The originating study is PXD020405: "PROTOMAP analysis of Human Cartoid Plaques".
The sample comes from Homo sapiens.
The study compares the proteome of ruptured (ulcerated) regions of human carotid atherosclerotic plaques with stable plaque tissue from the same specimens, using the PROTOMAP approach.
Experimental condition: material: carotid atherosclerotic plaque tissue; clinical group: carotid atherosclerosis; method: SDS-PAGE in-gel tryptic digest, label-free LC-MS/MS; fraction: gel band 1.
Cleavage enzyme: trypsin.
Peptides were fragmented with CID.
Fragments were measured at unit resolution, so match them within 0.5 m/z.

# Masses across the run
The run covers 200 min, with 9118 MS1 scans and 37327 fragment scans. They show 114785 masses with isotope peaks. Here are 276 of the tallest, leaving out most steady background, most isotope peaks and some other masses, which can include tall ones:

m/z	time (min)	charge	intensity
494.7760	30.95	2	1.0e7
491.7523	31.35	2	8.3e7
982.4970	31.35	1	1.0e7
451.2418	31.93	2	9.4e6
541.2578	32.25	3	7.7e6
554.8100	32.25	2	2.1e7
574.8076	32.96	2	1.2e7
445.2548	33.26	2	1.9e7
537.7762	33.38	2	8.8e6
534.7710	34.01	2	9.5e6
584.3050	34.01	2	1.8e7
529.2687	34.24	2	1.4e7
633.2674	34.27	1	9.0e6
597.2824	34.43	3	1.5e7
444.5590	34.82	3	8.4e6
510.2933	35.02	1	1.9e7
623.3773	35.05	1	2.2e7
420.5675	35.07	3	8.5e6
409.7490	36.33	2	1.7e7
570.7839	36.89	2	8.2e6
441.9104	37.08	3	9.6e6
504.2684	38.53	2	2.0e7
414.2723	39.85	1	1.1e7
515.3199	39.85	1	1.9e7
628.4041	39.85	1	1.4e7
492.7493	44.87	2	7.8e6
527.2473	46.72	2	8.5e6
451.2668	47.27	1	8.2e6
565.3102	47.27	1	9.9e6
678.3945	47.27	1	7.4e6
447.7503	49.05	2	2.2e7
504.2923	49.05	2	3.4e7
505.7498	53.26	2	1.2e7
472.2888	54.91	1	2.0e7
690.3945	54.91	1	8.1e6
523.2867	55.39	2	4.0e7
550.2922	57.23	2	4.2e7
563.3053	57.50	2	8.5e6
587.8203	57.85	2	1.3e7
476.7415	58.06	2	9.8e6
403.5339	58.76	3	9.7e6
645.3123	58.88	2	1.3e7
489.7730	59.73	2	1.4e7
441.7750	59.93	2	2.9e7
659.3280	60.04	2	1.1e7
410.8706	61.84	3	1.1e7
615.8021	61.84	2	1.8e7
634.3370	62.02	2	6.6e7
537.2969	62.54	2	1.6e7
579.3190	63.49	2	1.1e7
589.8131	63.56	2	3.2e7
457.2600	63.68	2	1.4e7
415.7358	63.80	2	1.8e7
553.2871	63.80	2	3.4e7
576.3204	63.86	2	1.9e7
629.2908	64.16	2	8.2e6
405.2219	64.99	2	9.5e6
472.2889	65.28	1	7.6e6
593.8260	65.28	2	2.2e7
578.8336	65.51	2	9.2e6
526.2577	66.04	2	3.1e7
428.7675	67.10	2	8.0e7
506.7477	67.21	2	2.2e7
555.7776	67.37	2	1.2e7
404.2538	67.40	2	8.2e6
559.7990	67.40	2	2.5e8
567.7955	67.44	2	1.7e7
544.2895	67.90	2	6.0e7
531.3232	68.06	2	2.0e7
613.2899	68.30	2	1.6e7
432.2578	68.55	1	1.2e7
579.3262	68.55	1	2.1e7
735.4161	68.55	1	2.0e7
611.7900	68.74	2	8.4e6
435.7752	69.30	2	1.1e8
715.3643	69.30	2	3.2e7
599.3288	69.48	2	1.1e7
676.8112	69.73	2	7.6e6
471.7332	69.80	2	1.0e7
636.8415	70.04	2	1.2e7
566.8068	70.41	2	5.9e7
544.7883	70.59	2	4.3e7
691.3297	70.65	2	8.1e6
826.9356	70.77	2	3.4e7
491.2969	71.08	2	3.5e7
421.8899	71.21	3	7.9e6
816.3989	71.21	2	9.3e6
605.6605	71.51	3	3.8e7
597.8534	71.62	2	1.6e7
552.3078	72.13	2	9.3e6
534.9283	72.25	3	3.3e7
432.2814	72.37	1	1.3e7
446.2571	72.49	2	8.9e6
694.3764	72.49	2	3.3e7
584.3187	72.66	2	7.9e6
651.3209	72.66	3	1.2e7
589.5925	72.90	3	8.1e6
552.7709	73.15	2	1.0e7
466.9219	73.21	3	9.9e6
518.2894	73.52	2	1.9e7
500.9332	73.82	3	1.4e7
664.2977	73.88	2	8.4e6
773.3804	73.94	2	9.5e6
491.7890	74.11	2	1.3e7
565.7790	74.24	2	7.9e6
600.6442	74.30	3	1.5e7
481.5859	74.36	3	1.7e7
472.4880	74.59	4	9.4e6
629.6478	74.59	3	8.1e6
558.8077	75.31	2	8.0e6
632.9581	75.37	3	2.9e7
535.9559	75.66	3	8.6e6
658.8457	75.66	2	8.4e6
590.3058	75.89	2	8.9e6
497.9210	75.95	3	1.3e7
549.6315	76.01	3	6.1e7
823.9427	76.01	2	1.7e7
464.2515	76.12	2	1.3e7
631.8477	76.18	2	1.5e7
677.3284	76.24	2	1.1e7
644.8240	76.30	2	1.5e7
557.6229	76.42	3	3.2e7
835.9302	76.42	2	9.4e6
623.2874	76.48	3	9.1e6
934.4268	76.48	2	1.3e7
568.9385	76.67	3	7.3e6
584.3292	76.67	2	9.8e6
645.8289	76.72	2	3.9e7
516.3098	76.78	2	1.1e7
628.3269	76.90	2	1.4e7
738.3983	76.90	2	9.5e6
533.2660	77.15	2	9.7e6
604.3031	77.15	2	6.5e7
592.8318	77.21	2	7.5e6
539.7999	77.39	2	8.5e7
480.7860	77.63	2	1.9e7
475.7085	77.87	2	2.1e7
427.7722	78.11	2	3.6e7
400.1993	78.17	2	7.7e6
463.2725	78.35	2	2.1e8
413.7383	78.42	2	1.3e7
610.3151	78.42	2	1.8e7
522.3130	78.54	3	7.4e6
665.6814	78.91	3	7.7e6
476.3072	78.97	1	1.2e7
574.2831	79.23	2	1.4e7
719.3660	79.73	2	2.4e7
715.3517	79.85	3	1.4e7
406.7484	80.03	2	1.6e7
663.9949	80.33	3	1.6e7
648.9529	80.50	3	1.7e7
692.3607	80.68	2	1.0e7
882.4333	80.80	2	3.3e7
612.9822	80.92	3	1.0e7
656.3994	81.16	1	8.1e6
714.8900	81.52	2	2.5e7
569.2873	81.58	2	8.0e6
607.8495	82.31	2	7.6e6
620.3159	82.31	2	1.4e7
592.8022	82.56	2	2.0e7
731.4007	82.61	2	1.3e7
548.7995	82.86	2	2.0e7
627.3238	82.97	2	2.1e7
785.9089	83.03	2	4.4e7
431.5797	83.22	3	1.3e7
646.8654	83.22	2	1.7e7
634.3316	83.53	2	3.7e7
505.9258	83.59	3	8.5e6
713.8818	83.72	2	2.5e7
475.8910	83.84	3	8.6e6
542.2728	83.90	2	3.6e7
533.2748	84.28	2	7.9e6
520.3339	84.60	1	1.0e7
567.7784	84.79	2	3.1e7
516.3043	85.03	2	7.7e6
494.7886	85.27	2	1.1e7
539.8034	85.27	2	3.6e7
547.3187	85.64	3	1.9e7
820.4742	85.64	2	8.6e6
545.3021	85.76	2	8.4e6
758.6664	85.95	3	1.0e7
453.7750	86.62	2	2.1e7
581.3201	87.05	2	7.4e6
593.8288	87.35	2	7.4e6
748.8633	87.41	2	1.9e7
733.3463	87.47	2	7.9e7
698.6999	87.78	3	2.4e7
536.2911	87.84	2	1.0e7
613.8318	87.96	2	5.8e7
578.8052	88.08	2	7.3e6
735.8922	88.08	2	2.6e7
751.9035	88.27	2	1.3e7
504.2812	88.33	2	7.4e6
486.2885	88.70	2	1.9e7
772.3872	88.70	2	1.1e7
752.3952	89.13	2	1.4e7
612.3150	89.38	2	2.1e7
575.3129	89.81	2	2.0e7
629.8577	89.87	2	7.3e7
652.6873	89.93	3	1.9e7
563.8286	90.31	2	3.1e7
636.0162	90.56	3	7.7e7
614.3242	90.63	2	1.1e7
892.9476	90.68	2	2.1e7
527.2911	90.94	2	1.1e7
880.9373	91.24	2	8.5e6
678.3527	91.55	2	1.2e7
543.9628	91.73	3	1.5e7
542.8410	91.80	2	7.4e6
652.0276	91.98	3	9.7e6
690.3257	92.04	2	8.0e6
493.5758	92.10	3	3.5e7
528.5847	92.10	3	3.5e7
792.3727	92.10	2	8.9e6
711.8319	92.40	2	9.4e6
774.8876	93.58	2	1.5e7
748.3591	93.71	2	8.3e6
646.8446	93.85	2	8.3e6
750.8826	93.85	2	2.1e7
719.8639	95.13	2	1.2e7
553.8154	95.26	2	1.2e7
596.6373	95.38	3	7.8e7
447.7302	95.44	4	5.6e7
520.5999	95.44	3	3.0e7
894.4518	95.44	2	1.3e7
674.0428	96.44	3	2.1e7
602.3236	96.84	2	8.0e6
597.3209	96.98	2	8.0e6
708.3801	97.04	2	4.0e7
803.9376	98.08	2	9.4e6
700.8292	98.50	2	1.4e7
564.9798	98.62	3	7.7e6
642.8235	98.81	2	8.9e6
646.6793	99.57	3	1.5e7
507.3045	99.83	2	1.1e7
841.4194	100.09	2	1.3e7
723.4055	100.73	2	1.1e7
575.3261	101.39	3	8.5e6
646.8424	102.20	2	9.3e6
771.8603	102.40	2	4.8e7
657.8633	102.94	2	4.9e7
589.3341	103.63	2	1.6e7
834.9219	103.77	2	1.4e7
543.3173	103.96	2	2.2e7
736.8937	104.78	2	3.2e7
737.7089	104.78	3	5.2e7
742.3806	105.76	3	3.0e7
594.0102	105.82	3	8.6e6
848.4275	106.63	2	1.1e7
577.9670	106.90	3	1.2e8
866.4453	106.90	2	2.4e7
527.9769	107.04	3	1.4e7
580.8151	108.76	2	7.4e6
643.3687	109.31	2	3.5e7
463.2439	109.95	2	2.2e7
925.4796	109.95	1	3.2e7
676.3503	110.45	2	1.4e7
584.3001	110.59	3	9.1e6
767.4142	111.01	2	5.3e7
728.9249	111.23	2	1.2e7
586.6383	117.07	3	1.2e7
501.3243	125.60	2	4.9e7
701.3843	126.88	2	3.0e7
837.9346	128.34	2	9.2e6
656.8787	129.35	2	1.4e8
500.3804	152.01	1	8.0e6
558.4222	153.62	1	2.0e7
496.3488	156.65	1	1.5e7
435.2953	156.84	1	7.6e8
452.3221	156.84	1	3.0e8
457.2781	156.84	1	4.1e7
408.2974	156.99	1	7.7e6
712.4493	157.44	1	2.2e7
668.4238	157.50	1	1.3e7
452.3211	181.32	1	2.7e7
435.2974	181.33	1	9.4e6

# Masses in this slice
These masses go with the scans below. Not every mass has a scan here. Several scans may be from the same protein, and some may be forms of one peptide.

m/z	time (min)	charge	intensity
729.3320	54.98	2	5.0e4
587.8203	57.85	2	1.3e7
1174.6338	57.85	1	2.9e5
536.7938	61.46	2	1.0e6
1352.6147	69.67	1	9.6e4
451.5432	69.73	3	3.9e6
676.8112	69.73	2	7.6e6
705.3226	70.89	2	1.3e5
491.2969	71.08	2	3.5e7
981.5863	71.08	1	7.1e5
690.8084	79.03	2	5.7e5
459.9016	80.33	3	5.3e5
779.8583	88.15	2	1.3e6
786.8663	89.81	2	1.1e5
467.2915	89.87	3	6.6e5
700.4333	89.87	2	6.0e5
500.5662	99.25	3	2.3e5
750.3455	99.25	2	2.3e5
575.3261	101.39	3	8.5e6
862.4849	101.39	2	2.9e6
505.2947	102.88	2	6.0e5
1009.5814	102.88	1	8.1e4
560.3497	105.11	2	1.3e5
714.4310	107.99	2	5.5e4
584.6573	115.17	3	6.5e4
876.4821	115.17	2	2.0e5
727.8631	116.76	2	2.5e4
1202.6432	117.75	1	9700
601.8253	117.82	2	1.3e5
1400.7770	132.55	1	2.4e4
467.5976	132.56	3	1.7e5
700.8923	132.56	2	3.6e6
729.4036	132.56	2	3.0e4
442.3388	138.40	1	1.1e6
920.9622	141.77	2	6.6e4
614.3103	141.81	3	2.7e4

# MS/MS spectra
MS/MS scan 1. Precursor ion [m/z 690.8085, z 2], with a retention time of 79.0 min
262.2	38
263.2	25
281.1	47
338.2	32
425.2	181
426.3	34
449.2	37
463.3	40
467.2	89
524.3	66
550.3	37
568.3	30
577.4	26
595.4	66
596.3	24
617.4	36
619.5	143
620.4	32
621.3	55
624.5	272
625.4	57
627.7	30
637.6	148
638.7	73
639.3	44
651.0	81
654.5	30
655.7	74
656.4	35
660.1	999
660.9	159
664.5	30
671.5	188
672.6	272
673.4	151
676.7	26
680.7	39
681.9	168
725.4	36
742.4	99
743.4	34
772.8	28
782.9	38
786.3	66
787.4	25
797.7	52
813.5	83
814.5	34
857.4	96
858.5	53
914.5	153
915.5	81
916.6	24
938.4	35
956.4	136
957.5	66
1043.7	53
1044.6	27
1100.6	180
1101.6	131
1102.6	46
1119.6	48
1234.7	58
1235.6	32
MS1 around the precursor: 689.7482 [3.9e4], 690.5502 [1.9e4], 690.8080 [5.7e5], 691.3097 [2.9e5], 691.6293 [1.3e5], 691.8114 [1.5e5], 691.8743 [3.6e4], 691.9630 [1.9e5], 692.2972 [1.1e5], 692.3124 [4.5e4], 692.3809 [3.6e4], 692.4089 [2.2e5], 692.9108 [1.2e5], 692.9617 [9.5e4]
Best hit: (+27.99)-DHGETAFAVYDK (0.85)
Protein: Tenascin (TNC, P24821)
Peak annotations: y2 262.2 | y3 425.2 | y4 524.3 | y5 595.4 | y6 742.4 | y7 813.5 | y8 914.5 | y9 1043.7 | y10 1100.6 | y11++ 619.5 | b2 281.1 | b3 338.2 | b4 467.2 | b5 568.3 | b6 639.3 | b7 786.3 | b8 857.4 | b9 956.4 | b10 1119.6 | b11 1234.7 | y5-H2O 577.4 | y6-NH3 725.4 | b4-H2O 449.2 | b5-H2O 550.3 | b6-H2O 621.3 | b9-H2O 938.4 | p-H2O++ 681.9 | y3 isotope 426.3 | y5 isotope 596.3 | y6 isotope 743.4 | b7 isotope 787.4 | y7 isotope 814.5 | b8 isotope 858.5 | y8 isotope 915.5 | b9 isotope 957.5 | y9 isotope 1044.6 | y10 isotope 1101.6 | b11 isotope 1235.6

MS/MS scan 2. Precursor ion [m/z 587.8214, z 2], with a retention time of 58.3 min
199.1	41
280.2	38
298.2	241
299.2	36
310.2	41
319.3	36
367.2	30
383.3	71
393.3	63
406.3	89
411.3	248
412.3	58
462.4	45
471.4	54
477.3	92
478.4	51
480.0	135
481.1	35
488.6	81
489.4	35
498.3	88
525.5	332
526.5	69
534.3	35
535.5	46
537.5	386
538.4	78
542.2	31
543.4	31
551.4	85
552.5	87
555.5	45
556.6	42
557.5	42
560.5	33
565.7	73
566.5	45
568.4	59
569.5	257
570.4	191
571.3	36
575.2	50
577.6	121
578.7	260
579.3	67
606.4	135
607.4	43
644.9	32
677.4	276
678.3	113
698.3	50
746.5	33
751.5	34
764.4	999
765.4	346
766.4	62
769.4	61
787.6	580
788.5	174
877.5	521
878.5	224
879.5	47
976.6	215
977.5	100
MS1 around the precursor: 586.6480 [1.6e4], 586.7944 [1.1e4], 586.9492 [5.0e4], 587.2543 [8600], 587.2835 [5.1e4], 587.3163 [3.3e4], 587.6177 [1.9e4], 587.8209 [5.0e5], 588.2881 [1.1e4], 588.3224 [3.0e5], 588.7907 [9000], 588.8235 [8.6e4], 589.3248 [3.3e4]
Best hit: TPVLSAEASTAK (0.99)
Protein: Tenascin (TNC, P24821)
Peak annotations: y3 319.3 | y4 406.3 | y5 477.3 | y6 606.4 | y7 677.4 | y8 764.4 | y9 877.5 | y10 976.6 | y11++ 537.5 | b2 199.1 | b3 298.2 | b4 411.3 | b5 498.3 | b6 569.5 | b7 698.3 | b8 769.4 | y8-H2O 746.5 | y10-H2O++ 480.0 | b3-H2O 280.2 | b4-H2O 393.3 | b6-H2O 551.4 | b8-H2O 751.5 | a4 383.3 | p-H2O++ 578.7 | b4 isotope 412.3 | y6 isotope 607.4 | y7 isotope 678.3 | y8 isotope 765.4 | y9 isotope 878.5 | y10 isotope 977.5

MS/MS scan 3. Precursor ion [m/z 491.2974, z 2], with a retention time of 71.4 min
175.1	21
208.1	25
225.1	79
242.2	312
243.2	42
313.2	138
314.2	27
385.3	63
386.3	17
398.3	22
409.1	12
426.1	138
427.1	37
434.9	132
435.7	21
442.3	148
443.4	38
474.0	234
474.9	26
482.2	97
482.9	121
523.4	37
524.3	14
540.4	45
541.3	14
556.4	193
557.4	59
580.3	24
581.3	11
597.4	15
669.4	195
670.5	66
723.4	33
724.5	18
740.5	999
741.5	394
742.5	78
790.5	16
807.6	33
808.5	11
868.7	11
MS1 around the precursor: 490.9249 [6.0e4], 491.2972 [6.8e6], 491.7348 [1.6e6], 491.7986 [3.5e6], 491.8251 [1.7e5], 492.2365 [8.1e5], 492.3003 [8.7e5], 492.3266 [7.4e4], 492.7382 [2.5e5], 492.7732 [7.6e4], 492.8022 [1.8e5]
Best hit: IQALNGPLR (0.99)
Protein: Tenascin (TNC, P24821)
Peak annotations: y1 175.1 | y3 385.3 | y4 442.3 | y5 556.4 | y6 669.4 | y7 740.5 | y8++ 434.9 | b2 242.2 | b3 313.2 | b5 540.4 | b6 597.4 | b8 807.6 | y7-NH3 723.4 | b2-NH3 225.1 | b5-NH3 523.4 | b6-NH3 580.3 | b8-NH3 790.5 | a4 398.3 | p-H2O++ 482.2 | y3 isotope 386.3 | y4 isotope 443.4 | b5-NH3 isotope 524.3 | b5 isotope 541.3 | y5 isotope 557.4 | b6-NH3 isotope 581.3 | y6 isotope 670.5 | y7-NH3 isotope 724.5 | y7 isotope 741.5 | b8 isotope 808.5

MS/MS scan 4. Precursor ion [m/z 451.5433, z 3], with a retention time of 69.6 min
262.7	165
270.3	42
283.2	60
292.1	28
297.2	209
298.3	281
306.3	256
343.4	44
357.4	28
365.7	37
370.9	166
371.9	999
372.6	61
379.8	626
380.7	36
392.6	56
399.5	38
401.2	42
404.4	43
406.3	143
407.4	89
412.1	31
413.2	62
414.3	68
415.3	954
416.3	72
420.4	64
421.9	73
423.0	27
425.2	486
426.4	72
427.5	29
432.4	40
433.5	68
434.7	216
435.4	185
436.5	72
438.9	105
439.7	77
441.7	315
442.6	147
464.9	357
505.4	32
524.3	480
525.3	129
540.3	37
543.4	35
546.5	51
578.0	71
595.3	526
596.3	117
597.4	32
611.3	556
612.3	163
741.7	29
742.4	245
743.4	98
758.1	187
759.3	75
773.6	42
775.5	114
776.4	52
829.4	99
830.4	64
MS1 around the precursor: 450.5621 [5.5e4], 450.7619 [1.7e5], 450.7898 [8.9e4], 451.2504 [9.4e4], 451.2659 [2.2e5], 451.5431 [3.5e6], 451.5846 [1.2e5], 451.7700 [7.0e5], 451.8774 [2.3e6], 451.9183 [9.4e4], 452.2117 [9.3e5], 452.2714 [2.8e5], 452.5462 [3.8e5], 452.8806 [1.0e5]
Against scan 1, the neutral mass is about 27.99 Da lighter. Shared peaks include that scan's y3, y4, y5 and y6. Moved by the same mass: that scan's b5 to 540.3, b6 to 611.3, b8 to 829.4.
Best hit: DHGETAFAVYDK (0.99)
Protein: Tenascin (TNC, P24821)
Peak annotations: y3 425.2 | y4 524.3 | y4++ 262.7 | y5 595.3 | y5++ 298.3 | y6 742.4 | y6++ 371.9 | b5 540.3 | b6 611.3 | b6++ 306.3 | b7++ 379.8 | b8 829.4 | b8++ 415.3 | b9++ 464.9 | b3-H2O 292.1 | b6-H2O++ 297.2 | b7-H2O++ 370.9 | b8-H2O++ 406.3 | y3 isotope 426.4 | y4 isotope 525.3 | y5 isotope 596.3 | b6 isotope 612.3 | y6 isotope 743.4 | b8 isotope 830.4

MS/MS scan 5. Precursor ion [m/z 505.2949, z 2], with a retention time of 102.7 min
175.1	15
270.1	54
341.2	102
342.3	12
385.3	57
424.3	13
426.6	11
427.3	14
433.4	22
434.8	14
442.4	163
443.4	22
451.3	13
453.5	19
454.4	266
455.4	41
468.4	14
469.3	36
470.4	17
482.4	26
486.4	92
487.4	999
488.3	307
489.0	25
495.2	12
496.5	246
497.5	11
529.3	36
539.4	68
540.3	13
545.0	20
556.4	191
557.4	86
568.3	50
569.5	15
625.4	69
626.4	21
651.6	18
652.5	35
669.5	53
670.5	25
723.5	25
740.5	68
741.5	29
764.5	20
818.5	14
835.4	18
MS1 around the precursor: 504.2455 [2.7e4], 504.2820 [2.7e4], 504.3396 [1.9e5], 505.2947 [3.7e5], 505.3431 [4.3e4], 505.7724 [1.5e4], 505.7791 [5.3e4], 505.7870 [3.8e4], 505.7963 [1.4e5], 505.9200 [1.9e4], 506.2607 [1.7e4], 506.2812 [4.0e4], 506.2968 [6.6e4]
Relative to scan 3, this peptide measures about 28.00 Da heavier. Shared peaks include scan 3's y1, y3, y4, y5, y6 and y7. Moved by the same mass: scan 3's b2 to 270.1, b3 to 341.2, b5 to 568.3, b6 to 625.4.
Best hit: (+27.99)-IQALNGPLR (0.90)
Protein: Tenascin (TNC, P24821)
Peak annotations: y1 175.1 | y3 385.3 | y4 442.4 | y5 556.4 | y6 669.5 | y7 740.5 | b2 270.1 | b3 341.2 | b4 454.4 | b5 568.3 | b6 625.4 | y5-NH3 539.4 | y6-NH3 652.5 | y7-NH3 723.5 | p-H2O++ 496.5 | y4 isotope 443.4 | b4 isotope 455.4 | y5 isotope 557.4 | b5 isotope 569.5 | b6 isotope 626.4 | y6 isotope 670.5 | y7 isotope 741.5

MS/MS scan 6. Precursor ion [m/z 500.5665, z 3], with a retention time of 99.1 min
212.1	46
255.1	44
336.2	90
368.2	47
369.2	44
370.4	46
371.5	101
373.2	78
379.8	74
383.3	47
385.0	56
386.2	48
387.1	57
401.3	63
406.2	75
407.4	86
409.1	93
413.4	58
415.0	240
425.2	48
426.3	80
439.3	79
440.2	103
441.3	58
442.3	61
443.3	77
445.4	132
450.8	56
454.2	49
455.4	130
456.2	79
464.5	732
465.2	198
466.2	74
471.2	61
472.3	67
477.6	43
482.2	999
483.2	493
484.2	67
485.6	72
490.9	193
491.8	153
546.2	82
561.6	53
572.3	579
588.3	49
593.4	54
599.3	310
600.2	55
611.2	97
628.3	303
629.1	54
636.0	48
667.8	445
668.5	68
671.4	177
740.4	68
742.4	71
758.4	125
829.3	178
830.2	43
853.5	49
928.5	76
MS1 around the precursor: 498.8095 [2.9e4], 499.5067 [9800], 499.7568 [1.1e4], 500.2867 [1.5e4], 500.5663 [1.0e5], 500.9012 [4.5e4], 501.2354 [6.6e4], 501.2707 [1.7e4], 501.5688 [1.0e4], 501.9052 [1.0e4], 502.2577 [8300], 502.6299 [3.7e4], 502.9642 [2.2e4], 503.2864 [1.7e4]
Relative to scan 4, this peptide measures about 147.07 Da heavier. Shared peaks include scan 4's b6, b7++, b8, b8++ and b9++. Moved by the same mass, divided by the ion's charge: scan 4's y3 to 572.3 (y4 here), y4 to 671.4 (y5 here), y4++ to 336.2 (y5++ here), y5 to 742.4 (y6 here), y6++ to 445.4 (y7++ here).
Best hit: DHGETAFAVYDKF (0.99)
Protein: Tenascin (TNC, P24821)
Peak annotations: y3 409.1 | y4 572.3 | y5 671.4 | y5++ 336.2 | y6 742.4 | y7++ 445.4 | b4 439.3 | b6 611.2 | b7 758.4 | b7++ 379.8 | b8 829.3 | b8++ 415.0 | b9 928.5 | b9++ 464.5 | b10++ 546.2 | b12++ 667.8 | b8 isotope 830.2

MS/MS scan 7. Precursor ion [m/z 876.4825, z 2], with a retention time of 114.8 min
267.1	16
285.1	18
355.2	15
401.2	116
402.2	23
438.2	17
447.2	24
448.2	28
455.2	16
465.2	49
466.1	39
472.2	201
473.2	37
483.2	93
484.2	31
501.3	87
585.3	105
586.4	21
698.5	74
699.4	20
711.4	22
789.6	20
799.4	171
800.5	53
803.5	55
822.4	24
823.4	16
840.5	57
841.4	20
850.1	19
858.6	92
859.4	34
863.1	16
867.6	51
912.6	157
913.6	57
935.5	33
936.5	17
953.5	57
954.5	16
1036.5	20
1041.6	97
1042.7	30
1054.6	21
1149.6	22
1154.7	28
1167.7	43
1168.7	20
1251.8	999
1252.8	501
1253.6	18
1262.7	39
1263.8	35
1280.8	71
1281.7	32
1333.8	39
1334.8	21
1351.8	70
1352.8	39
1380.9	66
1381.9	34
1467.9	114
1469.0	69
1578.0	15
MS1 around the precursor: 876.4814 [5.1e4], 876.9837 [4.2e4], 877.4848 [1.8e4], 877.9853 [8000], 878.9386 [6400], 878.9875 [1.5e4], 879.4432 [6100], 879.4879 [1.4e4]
Best hit: (+27.99)-KQSEPLEITLLAPER (0.85)
Protein: Tenascin (TNC, P24821)
Peak annotations: y3 401.2 | y4 472.2 | y5 585.3 | y6 698.5 | y7 799.4 | y8 912.6 | y9 1041.6 | y10 1154.7 | y11 1251.8 | y12 1380.9 | y13 1467.9 | b4 501.3 | b6 711.4 | b7 840.5 | b8 953.5 | b9 1054.6 | b10 1167.7 | b11 1280.8 | b12 1351.8 | b3-NH3 355.2 | b4-H2O 483.2 | b7-H2O 822.4 | b8-H2O 935.5 | b9-H2O 1036.5 | b10-H2O 1149.6 | b11-H2O 1262.7 | b12-H2O 1333.8 | p-H2O++ 867.6 | y3 isotope 402.2 | y5 isotope 586.4 | y6 isotope 699.4 | y7 isotope 800.5 | b7 isotope 841.4 | y8 isotope 913.6 | b8 isotope 954.5 | y9 isotope 1042.7 | b10 isotope 1168.7 | y11 isotope 1252.8 | b11 isotope 1281.7 | b12 isotope 1352.8 | y12 isotope 1381.9 | y13 isotope 1469.0

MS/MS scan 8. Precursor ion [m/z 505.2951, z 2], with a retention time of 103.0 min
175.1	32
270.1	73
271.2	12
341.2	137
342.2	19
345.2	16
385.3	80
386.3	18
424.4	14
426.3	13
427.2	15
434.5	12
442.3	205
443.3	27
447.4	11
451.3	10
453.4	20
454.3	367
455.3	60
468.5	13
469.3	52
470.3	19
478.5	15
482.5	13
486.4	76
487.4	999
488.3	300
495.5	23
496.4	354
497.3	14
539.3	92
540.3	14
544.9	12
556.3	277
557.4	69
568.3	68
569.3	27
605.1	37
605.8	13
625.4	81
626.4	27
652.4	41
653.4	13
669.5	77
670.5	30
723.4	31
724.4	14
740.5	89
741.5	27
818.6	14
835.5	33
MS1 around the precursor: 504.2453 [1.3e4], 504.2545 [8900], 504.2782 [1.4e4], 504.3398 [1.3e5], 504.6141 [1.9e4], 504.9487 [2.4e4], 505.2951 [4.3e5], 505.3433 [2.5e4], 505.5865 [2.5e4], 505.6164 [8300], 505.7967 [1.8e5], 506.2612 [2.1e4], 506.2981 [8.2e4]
Same precursor as scan 5 and at about the same time. The peaks in common include scan 5's b5, b6, y1, y3, y4, y5, y6 and y7.
Best hit: (+27.99)-IQALNGPLR (0.90)
Protein: Tenascin (TNC, P24821)
Peak annotations: y1 175.1 | y3 385.3 | y4 442.3 | y5 556.3 | y6 669.5 | y7 740.5 | b2 270.1 | b3 341.2 | b4 454.3 | b5 568.3 | b6 625.4 | b8 835.5 | y5-NH3 539.3 | y6-NH3 652.4 | y7-NH3 723.4 | p-H2O++ 496.4 | y3 isotope 386.3 | y4 isotope 443.3 | b4 isotope 455.3 | y5 isotope 557.4 | b5 isotope 569.3 | b6 isotope 626.4 | y6-NH3 isotope 653.4 | y6 isotope 670.5 | y7-NH3 isotope 724.4 | y7 isotope 741.5

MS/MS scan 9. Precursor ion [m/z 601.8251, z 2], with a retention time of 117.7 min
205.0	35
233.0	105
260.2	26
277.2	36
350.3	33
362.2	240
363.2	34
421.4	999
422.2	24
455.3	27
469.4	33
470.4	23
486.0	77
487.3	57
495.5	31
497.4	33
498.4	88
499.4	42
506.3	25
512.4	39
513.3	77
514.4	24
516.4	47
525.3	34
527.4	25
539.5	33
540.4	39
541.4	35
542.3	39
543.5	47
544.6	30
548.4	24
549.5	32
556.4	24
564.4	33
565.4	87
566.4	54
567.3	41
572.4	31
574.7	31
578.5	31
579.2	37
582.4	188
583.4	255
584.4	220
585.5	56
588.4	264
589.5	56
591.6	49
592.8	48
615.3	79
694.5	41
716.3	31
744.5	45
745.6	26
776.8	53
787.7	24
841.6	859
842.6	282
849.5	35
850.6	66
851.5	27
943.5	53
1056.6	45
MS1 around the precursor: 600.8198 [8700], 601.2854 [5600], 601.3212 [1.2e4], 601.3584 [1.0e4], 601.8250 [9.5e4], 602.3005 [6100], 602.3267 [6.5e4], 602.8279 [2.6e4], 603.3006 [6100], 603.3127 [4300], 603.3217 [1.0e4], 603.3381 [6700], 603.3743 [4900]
Best hit: (+27.99)-GFEPGVTNILK (0.90)
Protein: Periostin (POSTN, Q15063)
Peak annotations: y2 260.2 | y4 487.3 | y5 588.4 | y7 744.5 | y8 841.6 | y8++ 421.4 | b2 233.0 | b3 362.2 | b5 516.4 | b6 615.3 | b7 716.3 | b9 943.5 | b10 1056.6 | y4-H2O 469.4 | b5-H2O 498.4 | a2 205.0 | b3 isotope 363.2 | y5 isotope 589.5 | y7 isotope 745.6 | y8 isotope 842.6

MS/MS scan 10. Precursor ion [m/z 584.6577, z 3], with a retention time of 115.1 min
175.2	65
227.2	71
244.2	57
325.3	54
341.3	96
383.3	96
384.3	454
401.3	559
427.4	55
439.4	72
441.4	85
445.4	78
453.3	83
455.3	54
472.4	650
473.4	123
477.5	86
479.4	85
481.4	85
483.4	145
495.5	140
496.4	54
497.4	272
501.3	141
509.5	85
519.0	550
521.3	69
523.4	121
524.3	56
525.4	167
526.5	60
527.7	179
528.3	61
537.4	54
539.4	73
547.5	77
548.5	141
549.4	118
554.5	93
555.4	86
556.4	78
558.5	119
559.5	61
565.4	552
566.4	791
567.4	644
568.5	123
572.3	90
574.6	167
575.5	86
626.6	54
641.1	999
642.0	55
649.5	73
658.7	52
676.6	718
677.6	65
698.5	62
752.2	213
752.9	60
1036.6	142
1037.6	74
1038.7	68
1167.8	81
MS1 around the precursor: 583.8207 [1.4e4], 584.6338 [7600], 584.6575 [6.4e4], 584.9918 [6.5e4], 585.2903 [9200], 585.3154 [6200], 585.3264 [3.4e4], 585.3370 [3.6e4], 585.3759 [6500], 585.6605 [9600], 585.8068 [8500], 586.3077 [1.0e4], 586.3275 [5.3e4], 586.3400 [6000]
Same neutral mass as scan 7, at another charge and at about the same time. Shared peaks include scan 7's b4, b10, y3, y4 and y6.
Best hit: (+27.99)-KQSEPLEITLLAPER (0.80)
Protein: Tenascin (TNC, P24821), if the peptide is right
Peak annotations: y1 175.2 | y3 401.3 | y4 472.4 | y6 698.5 | y9++ 521.3 | y11++ 626.6 | b4 501.3 | b8++ 477.5 | b9++ 527.7 | b10 1167.8 | b11++ 641.1 | b12++ 676.6 | y3-H2O 383.3 | y3-NH3 384.3 | y4-NH3 455.3 | b4-H2O 483.4 | b9-H2O 1036.6 | b9-H2O++ 519.0 | y4 isotope 473.4

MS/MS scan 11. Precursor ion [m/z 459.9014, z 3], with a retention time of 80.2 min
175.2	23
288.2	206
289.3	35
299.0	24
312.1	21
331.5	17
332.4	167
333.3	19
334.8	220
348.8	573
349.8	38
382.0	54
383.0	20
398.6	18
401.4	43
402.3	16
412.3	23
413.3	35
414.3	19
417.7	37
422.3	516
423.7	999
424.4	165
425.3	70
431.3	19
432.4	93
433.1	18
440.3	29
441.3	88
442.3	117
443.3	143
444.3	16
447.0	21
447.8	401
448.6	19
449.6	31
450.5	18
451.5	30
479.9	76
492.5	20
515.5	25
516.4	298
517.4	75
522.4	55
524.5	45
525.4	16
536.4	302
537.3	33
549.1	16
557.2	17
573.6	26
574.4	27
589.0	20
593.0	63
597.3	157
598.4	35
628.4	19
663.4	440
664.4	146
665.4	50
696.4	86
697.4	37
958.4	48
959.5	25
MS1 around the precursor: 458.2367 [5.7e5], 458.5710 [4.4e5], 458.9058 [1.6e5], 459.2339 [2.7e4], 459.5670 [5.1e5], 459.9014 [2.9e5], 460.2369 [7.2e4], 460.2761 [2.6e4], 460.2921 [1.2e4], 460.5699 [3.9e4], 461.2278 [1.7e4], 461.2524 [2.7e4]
Best hit: none found

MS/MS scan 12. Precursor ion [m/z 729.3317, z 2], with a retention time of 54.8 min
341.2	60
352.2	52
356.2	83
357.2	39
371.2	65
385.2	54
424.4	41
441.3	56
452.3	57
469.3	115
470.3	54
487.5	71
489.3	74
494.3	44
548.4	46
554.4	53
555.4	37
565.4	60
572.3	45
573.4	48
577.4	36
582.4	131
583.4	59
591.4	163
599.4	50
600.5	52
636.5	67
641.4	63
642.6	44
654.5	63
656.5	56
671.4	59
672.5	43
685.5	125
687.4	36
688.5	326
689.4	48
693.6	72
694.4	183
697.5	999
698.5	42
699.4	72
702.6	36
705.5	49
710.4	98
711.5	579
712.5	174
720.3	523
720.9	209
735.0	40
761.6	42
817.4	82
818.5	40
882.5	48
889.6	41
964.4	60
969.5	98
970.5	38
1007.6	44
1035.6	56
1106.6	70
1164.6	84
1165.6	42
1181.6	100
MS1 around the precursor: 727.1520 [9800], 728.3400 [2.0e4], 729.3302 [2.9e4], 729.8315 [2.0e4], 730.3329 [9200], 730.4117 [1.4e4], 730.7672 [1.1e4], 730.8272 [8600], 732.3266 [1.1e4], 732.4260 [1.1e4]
Best hit: (+27.99)-GHEHSIQFAEM(+15.99)K (0.75)
Protein: Tenascin (TNC, P24821), if the peptide is right
Peak annotations: y4 494.3 | y5 641.4 | y6++ 385.2 | y7 882.5 | y8 969.5 | y9 1106.6 | b3 352.2 | b4 489.3 | b6 689.4 | b7 817.4 | b9 1035.6 | b10 1164.6 | b6-H2O 671.4 | p-H2O++ 720.3 | b7 isotope 818.5 | y8 isotope 970.5 | b10 isotope 1165.6

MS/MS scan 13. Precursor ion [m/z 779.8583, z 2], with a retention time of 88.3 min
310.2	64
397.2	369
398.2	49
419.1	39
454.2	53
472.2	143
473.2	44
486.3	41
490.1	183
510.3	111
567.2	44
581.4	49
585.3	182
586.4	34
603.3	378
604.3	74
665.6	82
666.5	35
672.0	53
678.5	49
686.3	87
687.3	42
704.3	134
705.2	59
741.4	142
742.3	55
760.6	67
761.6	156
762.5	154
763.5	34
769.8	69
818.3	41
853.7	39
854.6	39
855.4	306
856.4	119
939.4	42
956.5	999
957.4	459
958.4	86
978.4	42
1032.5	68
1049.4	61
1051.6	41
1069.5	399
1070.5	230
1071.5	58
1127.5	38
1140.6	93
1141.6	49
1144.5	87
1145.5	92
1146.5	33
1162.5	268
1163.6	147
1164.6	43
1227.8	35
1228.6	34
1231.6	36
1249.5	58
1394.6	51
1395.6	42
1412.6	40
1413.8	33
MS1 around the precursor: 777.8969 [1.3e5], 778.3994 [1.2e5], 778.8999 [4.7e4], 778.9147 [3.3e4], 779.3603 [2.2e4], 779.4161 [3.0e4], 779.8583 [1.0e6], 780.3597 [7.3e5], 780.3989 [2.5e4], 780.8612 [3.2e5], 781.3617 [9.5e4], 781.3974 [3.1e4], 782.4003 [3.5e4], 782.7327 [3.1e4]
Best hit: DTDSAITNC(+57.02)ALSYK (0.99)
Protein: Tenascin (TNC, P24821)
Peak annotations: y2 310.2 | y3 397.2 | y4 510.3 | y5 581.4 | y6 741.4 | y7 855.4 | y8 956.5 | y9 1069.5 | y10 1140.6 | b4 419.1 | b5 490.1 | b6 603.3 | b7 704.3 | b8 818.3 | b9 978.4 | b10 1049.4 | b11 1162.5 | b12 1249.5 | b13 1412.6 | y8-NH3 939.4 | y9-H2O 1051.6 | b5-H2O 472.2 | b6-H2O 585.3 | b7-H2O 686.3 | b10-NH3 1032.5 | b11-H2O 1144.5 | b11-NH3 1145.5 | b12-H2O 1231.6 | b13-H2O 1394.6 | y3 isotope 398.2 | b6-H2O isotope 586.4 | b6 isotope 604.3 | b7 isotope 705.2 | y6 isotope 742.3 | y7 isotope 856.4 | y8 isotope 957.4 | y9 isotope 1070.5 | y10 isotope 1141.6 | b11-NH3 isotope 1146.5 | b11 isotope 1163.6

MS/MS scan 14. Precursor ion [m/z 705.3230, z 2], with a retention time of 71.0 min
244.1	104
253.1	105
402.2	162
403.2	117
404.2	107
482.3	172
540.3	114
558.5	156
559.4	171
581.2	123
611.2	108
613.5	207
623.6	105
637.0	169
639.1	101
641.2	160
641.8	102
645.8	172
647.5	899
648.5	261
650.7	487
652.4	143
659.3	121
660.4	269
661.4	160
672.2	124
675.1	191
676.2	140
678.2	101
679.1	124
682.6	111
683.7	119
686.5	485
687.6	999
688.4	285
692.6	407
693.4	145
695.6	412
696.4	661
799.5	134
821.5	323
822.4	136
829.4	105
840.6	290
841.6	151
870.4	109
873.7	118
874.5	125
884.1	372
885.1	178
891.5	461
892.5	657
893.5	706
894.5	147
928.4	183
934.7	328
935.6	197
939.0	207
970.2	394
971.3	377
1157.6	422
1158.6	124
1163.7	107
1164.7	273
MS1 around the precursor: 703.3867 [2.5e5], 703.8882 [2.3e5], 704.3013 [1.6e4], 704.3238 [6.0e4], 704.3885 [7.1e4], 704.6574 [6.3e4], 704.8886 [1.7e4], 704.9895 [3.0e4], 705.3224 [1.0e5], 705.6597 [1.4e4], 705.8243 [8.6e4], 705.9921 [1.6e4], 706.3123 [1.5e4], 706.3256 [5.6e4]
Against scan 4, this peptide measures about 57.02 Da heavier. Recurring here: scan 4's b5, b6 and b8. Moved by the same mass: that scan's y3 to 482.3, y4 to 581.2, y5 to 652.4, y6 to 799.5.
Best hit: DHGETAFAVYD(+57.02)K (0.70)
Protein: Tenascin (TNC, P24821), if the peptide is right
Peak annotations: y3 482.3 | y4 581.2 | y5 652.4 | y6 799.5 | y7 870.4 | y10 1157.6 | b2 253.1 | b5 540.3 | b6 611.2 | b8 829.4 | b9 928.4 | p-H2O++ 696.4 | y10 isotope 1158.6

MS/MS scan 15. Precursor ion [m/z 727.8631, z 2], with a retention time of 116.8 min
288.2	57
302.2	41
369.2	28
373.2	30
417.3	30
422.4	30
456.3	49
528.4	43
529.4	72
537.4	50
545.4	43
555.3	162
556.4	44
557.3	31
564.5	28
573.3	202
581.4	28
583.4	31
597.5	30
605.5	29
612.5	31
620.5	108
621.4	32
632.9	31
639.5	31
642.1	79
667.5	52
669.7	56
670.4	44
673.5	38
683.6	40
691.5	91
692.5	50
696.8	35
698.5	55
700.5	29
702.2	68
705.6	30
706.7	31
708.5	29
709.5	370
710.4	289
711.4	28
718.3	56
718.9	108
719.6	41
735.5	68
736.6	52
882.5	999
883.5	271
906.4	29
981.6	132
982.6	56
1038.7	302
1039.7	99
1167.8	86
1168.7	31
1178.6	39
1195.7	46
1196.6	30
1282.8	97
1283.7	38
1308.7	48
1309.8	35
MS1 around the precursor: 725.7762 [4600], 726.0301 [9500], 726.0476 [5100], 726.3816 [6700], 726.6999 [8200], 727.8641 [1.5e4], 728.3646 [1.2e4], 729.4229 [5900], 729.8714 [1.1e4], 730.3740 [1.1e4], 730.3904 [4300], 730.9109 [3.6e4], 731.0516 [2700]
Best hit: TADEGVFDNFVLK (0.99)
Protein: Tenascin (TNC, P24821)
Peak annotations: y5 620.5 | y6 735.5 | y7 882.5 | y8 981.6 | y9 1038.7 | y10 1167.8 | y11 1282.8 | y11++ 642.1 | b3 288.2 | b4 417.3 | b6 573.3 | b11 1195.7 | b12 1308.7 | b5-H2O 456.3 | b6-H2O 555.3 | b11-NH3 1178.6 | a6 545.4 | p-H2O++ 718.9 | b6-H2O isotope 556.4 | y5 isotope 621.4 | y7 isotope 883.5 | y8 isotope 982.6 | y9 isotope 1039.7 | y10 isotope 1168.7 | b11 isotope 1196.6 | y11 isotope 1283.7 | b12 isotope 1309.8

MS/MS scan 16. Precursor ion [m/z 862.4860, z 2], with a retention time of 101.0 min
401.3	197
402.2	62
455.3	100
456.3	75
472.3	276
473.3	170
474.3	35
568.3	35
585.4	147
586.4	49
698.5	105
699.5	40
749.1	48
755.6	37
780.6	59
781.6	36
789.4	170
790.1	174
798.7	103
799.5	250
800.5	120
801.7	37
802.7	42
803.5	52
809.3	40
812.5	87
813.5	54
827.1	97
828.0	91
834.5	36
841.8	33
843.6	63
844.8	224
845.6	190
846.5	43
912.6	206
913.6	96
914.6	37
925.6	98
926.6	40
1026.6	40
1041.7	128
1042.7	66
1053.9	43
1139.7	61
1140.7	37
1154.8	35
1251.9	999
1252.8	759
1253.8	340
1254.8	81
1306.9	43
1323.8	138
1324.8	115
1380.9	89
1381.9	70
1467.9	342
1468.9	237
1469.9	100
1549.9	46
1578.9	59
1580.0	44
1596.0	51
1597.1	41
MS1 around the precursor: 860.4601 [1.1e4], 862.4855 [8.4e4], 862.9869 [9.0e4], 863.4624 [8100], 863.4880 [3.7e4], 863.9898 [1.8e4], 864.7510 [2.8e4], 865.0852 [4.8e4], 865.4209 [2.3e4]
Relative to scan 7, this peptide measures about 27.99 Da lighter. Recurring here: that scan's y6, y7, y8, y9, y10, y11, y12 and y13. Shifted by that mass: that scan's b4 to 473.3, b7 to 812.5, b8 to 925.6, b9 to 1026.6, b10 to 1139.7.
Best hit: KQSEPLEITLLAPER (0.99)
Protein: Tenascin (TNC, P24821)
Peak annotations: y3 401.3 | y4 472.3 | y5 585.4 | y6 698.5 | y7 799.5 | y8 912.6 | y9 1041.7 | y10 1154.8 | y11 1251.9 | y12 1380.9 | y13 1467.9 | y14 1596.0 | y14++ 798.7 | b4 473.3 | b7 812.5 | b8 925.6 | b9 1026.6 | b10 1139.7 | b12 1323.8 | b14 1549.9 | y5-NH3 568.3 | y14-NH3 1578.9 | b12-NH3 1306.9 | b4-H2O or y4-NH3 455.3 | y3 isotope 402.2 | b4 isotope 474.3 | y5 isotope 586.4 | y6 isotope 699.5 | y7 isotope 800.5 | b7 isotope 813.5 | y8 isotope 913.6 | b8 isotope 926.6 | y9 isotope 1042.7 | b10 isotope 1140.7 | b12 isotope 1324.8 | y12 isotope 1381.9 | y13 isotope 1468.9 | y14-NH3 isotope 1580.0 | y14 isotope 1597.1

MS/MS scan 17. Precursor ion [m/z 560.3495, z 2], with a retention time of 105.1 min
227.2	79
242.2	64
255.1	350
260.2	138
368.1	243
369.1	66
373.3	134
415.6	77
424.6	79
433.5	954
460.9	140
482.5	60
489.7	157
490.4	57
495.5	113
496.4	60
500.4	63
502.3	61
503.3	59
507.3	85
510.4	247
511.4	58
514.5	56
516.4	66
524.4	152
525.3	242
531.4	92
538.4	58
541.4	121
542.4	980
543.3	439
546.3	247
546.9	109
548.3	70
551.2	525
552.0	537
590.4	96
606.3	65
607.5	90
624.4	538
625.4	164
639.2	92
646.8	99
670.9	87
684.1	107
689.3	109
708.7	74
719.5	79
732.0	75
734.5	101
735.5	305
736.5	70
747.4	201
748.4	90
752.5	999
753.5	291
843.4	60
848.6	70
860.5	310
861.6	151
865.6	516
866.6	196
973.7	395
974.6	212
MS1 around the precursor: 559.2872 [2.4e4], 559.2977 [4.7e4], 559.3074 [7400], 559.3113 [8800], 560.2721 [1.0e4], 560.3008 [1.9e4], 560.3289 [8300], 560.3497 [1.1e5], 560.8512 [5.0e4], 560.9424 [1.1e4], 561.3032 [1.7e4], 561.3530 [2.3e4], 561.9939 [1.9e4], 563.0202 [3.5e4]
Best hit: (+27.99)-LILQNHILK (0.85)
Protein: Periostin (POSTN, Q15063)
Peak annotations: y2 260.2 | y3 373.3 | y4 510.4 | y5 624.4 | y6 752.5 | y7 865.6 | y7++ 433.5 | b2 255.1 | b6 747.4 | b7 860.5 | b8 973.7 | y2-H2O 242.2 | y6-H2O 734.5 | y7-NH3 848.6 | b7-NH3 843.4 | a2 227.2 | a6 719.5 | p-H2O++ 551.2 | y4 isotope 511.4 | y5 isotope 625.4 | b6 isotope 748.4 | y6 isotope 753.5 | b7 isotope 861.6 | y7 isotope 866.6 | b8 isotope 974.6

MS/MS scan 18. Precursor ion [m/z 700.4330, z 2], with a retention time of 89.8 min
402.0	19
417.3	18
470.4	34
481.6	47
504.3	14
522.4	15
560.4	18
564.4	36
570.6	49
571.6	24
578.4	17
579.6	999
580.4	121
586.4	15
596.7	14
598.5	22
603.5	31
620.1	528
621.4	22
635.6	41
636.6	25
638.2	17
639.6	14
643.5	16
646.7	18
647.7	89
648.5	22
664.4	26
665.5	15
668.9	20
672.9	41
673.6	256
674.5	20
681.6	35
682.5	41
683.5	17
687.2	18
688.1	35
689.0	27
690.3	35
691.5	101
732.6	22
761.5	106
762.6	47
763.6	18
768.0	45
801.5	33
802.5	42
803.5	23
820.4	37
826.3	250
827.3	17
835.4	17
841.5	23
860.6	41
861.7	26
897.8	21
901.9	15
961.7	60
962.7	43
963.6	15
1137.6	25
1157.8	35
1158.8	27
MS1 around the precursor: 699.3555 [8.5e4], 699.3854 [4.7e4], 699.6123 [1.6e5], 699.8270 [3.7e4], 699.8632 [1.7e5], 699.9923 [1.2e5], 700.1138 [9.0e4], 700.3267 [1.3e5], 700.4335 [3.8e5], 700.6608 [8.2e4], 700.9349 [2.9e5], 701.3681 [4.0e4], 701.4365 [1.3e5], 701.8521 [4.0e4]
Best hit: EIPVTVYKPIIK (0.99)
Protein: a variant or close relative of Periostin (POSTN, Q15063)
Peak annotations: y4 470.4 | y5 598.5 | y6 761.5 | y7 860.6 | y8 961.7 | y10 1157.8 | y10++ 579.6 | b7 802.5 | b6-H2O 621.4 | p-H2O++ 691.5 | y6 isotope 762.6 | b7 isotope 803.5 | y7 isotope 861.7 | y8 isotope 962.7 | y10 isotope 1158.8

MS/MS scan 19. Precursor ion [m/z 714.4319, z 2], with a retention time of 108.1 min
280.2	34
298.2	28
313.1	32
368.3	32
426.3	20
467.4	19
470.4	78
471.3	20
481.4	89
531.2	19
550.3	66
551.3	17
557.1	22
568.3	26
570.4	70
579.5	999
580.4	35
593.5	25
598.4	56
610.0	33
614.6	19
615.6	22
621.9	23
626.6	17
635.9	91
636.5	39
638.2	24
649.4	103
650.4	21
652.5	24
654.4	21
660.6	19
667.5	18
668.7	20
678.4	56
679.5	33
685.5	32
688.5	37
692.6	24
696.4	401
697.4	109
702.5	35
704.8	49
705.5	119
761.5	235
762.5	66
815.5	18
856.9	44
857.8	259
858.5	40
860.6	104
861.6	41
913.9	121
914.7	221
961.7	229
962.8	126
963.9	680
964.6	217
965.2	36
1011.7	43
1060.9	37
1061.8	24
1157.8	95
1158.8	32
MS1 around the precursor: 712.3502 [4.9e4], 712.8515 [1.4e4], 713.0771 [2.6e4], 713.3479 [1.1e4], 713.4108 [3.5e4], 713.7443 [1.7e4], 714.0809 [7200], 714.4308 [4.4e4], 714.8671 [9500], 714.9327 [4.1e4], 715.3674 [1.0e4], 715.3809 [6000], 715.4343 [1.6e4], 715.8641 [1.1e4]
Against scan 18, this peptide measures about 28.00 Da heavier. Shared peaks include that scan's y4, y5, y6, y7, y8, y10 and y10++.
Best hit: (+27.99)-EIPVTVYKPIIK (0.90)
Protein: a variant or close relative of Periostin (POSTN, Q15063)
Peak annotations: y4 470.4 | y5 598.4 | y6 761.5 | y7 860.6 | y8 961.7 | y8++ 481.4 | y10 1157.8 | y10++ 579.5 | y11++ 635.9 | b3 368.3 | b5 568.3 | b6 667.5 | b5-H2O 550.3 | b6-H2O 649.4 | p-H2O++ 705.5 | y4 isotope 471.3 | b6-H2O isotope 650.4 | y6 isotope 762.5 | y7 isotope 861.6 | y8 isotope 962.8 | y10 isotope 1158.8

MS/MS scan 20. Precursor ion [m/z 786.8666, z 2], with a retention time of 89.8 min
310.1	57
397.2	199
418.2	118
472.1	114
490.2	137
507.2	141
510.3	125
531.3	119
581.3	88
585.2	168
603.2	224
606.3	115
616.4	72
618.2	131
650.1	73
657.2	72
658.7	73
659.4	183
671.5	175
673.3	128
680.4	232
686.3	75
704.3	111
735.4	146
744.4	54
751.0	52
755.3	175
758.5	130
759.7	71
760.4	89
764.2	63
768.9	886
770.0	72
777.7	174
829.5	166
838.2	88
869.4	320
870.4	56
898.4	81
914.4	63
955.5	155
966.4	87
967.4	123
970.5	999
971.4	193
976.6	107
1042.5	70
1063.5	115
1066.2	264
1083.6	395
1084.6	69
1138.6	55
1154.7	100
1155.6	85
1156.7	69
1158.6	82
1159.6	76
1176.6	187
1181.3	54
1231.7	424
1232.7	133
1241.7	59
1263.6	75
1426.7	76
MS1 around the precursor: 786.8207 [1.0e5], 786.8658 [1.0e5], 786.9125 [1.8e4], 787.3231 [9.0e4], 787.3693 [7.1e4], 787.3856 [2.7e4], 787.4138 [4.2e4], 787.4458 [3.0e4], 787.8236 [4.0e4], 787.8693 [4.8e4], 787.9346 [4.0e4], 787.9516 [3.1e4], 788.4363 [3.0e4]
Relative to scan 13, the neutral mass is about 14.02 Da heavier. The peaks in common include scan 13's b5, b6, b7, y2, y3, y4 and y5. Shifted by that mass: that scan's b10 to 1063.5, b11 to 1176.6, b12 to 1263.6, b13 to 1426.7, y6 to 755.3.
Best hit: DTDSAITNC(+71.04)ALSYK (0.90)
Protein: Tenascin (TNC, P24821)
Peak annotations: y2 310.1 | y3 397.2 | y4 510.3 | y5 581.3 | y6 755.3 | y7 869.4 | y8 970.5 | y9 1083.6 | y10 1154.7 | y11 1241.7 | b5 490.2 | b6 603.2 | b7 704.3 | b10 1063.5 | b11 1176.6 | b12 1263.6 | b13 1426.7 | b5-H2O 472.1 | b6-H2O 585.2 | b7-H2O 686.3 | b11-H2O 1158.6 | p-H2O++ 777.7 | y7 isotope 870.4 | y8 isotope 971.4 | y9 isotope 1084.6 | y10 isotope 1155.6

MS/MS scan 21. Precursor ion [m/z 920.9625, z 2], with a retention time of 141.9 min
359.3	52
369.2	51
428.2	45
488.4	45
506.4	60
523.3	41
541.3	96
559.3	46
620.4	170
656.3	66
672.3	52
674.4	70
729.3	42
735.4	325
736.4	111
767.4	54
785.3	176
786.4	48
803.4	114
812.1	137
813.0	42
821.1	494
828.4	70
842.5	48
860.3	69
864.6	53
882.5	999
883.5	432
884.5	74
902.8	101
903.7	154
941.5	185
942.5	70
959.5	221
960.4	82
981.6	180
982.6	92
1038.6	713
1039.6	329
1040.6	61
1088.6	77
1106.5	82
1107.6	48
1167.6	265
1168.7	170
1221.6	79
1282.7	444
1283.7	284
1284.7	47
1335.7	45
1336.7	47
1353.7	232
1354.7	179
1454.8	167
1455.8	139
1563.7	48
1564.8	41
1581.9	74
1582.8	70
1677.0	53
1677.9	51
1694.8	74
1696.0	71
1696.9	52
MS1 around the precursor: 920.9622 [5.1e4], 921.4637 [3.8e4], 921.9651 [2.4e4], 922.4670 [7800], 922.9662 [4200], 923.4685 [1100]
Compared with scan 15, this peptide measures about 386.20 Da heavier. Recurring here: that scan's y5, y6, y7, y8, y9, y10 and y11. Moved by the same mass: scan 15's b3 to 674.4 (b6 here), b4 to 803.4 (b7 here), b6 to 959.5 (b9 here), b11 to 1581.9 (b14 here), b12 to 1694.8 (b15 here).
Best hit: LSWTADEGVFDNFVLK (0.99)
Protein: Tenascin (TNC, P24821)
Peak annotations: y4 506.4 | y5 620.4 | y6 735.4 | y7 882.5 | y8 981.6 | y9 1038.6 | y10 1167.6 | y11 1282.7 | y12 1353.7 | y13 1454.8 | y14++ 821.1 | b5 559.3 | b6 674.4 | b7 803.4 | b8 860.3 | b9 959.5 | b10 1106.5 | b11 1221.6 | b14 1581.9 | b15 1694.8 | y12-NH3 1336.7 | y14-H2O++ 812.1 | b3-H2O 369.2 | b5-H2O 541.3 | b6-H2O 656.3 | b7-H2O 785.3 | b8-H2O 842.5 | b9-H2O 941.5 | b10-H2O 1088.6 | b14-H2O 1563.7 | y6 isotope 736.4 | y7 isotope 883.5 | b9 isotope 960.4 | y8 isotope 982.6 | y9 isotope 1039.6 | b10 isotope 1107.6 | y10 isotope 1168.7 | y11 isotope 1283.7 | y12 isotope 1354.7 | y13 isotope 1455.8 | b14 isotope 1582.8 | b15 isotope 1696.0

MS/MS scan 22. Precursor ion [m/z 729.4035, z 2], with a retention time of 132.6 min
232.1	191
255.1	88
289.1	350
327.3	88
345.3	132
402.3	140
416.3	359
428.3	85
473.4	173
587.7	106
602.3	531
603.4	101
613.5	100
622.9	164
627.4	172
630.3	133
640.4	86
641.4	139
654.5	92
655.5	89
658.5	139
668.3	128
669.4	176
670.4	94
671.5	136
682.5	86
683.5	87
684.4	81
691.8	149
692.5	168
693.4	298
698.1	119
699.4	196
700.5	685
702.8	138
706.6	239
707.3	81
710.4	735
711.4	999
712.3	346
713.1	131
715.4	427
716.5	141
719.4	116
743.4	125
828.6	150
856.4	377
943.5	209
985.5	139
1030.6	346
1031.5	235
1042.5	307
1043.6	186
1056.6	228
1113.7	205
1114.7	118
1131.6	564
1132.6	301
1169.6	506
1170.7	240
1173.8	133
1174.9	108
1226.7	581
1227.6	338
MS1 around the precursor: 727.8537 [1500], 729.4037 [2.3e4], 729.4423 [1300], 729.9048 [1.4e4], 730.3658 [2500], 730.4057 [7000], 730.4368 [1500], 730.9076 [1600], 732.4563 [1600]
Best hit: unassigned

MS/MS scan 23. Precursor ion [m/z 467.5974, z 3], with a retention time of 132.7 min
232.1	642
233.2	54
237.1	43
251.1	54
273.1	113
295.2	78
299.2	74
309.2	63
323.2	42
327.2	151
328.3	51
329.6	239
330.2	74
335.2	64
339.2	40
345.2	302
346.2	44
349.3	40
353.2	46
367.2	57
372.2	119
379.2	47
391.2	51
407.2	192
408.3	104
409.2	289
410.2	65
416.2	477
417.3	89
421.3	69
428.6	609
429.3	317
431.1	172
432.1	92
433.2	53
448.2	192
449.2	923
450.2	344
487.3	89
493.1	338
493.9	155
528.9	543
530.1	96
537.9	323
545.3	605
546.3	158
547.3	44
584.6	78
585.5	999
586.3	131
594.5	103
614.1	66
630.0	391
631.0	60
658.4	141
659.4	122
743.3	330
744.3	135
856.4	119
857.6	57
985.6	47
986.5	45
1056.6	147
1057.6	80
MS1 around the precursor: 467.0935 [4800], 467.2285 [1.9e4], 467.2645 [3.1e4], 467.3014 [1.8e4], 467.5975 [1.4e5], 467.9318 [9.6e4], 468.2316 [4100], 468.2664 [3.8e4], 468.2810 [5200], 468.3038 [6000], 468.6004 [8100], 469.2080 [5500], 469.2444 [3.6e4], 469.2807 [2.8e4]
Best hit: AAAITSDILEALGR (0.99)
Protein: Periostin (POSTN, Q15063)
Peak annotations: y2 232.1 | y3 345.2 | y4 416.2 | y5 545.3 | y5++ 273.1 | y6 658.4 | y6++ 329.6 | y9++ 487.3 | y10++ 537.9 | y11++ 594.5 | y12++ 630.0 | b4 327.2 | b8 743.3 | b8++ 372.2 | b9 856.4 | b9++ 428.6 | b10 985.6 | b10++ 493.1 | b11 1056.6 | b11++ 528.9 | b12++ 585.5 | b13++ 614.1 | b4-H2O 309.2 | a4 299.2 | y4 isotope 417.3 | y5 isotope 546.3 | b8 isotope 744.3 | b9 isotope 857.6 | b11 isotope 1057.6

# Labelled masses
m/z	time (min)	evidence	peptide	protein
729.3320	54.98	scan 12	(+27.99)-GHEHSIQFAEM(+15.99)K (uncertain)	TNC, if the peptide is right
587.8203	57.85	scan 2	TPVLSAEASTAK	TNC
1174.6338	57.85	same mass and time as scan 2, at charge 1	TPVLSAEASTAK	TNC
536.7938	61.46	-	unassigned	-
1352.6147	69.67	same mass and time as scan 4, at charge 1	DHGETAFAVYDK	TNC
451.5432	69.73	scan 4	DHGETAFAVYDK	TNC
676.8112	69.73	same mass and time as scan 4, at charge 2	DHGETAFAVYDK	TNC
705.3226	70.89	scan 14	DHGETAFAVYD(+57.02)K (uncertain)	TNC, if the peptide is right
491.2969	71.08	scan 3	IQALNGPLR	TNC
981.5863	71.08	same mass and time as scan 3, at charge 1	IQALNGPLR	TNC
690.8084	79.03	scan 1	(+27.99)-DHGETAFAVYDK	TNC
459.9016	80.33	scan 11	unassigned	-
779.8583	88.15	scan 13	DTDSAITNC(+57.02)ALSYK	TNC
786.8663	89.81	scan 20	DTDSAITNC(+71.04)ALSYK	TNC
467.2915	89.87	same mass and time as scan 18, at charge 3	EIPVTVYKPIIK	a variant or close relative of POSTN
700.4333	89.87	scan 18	EIPVTVYKPIIK	a variant or close relative of POSTN
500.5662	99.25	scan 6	DHGETAFAVYDKF	TNC
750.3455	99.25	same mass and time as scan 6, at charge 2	DHGETAFAVYDKF	TNC
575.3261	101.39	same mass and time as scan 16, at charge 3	KQSEPLEITLLAPER	TNC
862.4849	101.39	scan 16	KQSEPLEITLLAPER	TNC
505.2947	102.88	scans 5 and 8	(+27.99)-IQALNGPLR	TNC
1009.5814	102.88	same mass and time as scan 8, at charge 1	(+27.99)-IQALNGPLR	TNC
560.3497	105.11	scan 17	(+27.99)-LILQNHILK	POSTN
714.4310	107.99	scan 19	(+27.99)-EIPVTVYKPIIK	a variant or close relative of POSTN
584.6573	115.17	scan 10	(+27.99)-KQSEPLEITLLAPER (uncertain)	TNC, if the peptide is right
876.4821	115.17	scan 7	(+27.99)-KQSEPLEITLLAPER	TNC
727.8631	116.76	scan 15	TADEGVFDNFVLK	TNC
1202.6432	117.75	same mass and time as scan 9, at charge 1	(+27.99)-GFEPGVTNILK	POSTN
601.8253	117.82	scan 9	(+27.99)-GFEPGVTNILK	POSTN
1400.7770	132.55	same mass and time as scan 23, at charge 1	AAAITSDILEALGR	POSTN
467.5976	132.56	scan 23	AAAITSDILEALGR	POSTN
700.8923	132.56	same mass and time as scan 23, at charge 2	AAAITSDILEALGR	POSTN
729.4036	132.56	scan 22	unassigned	-
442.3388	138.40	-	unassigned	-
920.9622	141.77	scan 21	LSWTADEGVFDNFVLK	TNC
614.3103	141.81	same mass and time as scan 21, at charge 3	LSWTADEGVFDNFVLK	TNC

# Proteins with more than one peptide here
- Scans 1, 2, 3, 4, 5, 6, 7, 8, 13, 15, 16, 20 and 21: 8 peptides of Tenascin (TNC, P24821). These scans cover residues 1426-1437, 1638-1653, 1659-1673, 1955-1963, 2078-2090 and 2128-2141 of its 2201 residues. Scans 10, 12 and 14 may belong here too.
- Scans 9, 17, 18, 19 and 23: 4 peptides of Periostin (POSTN, Q15063) or of its close relatives.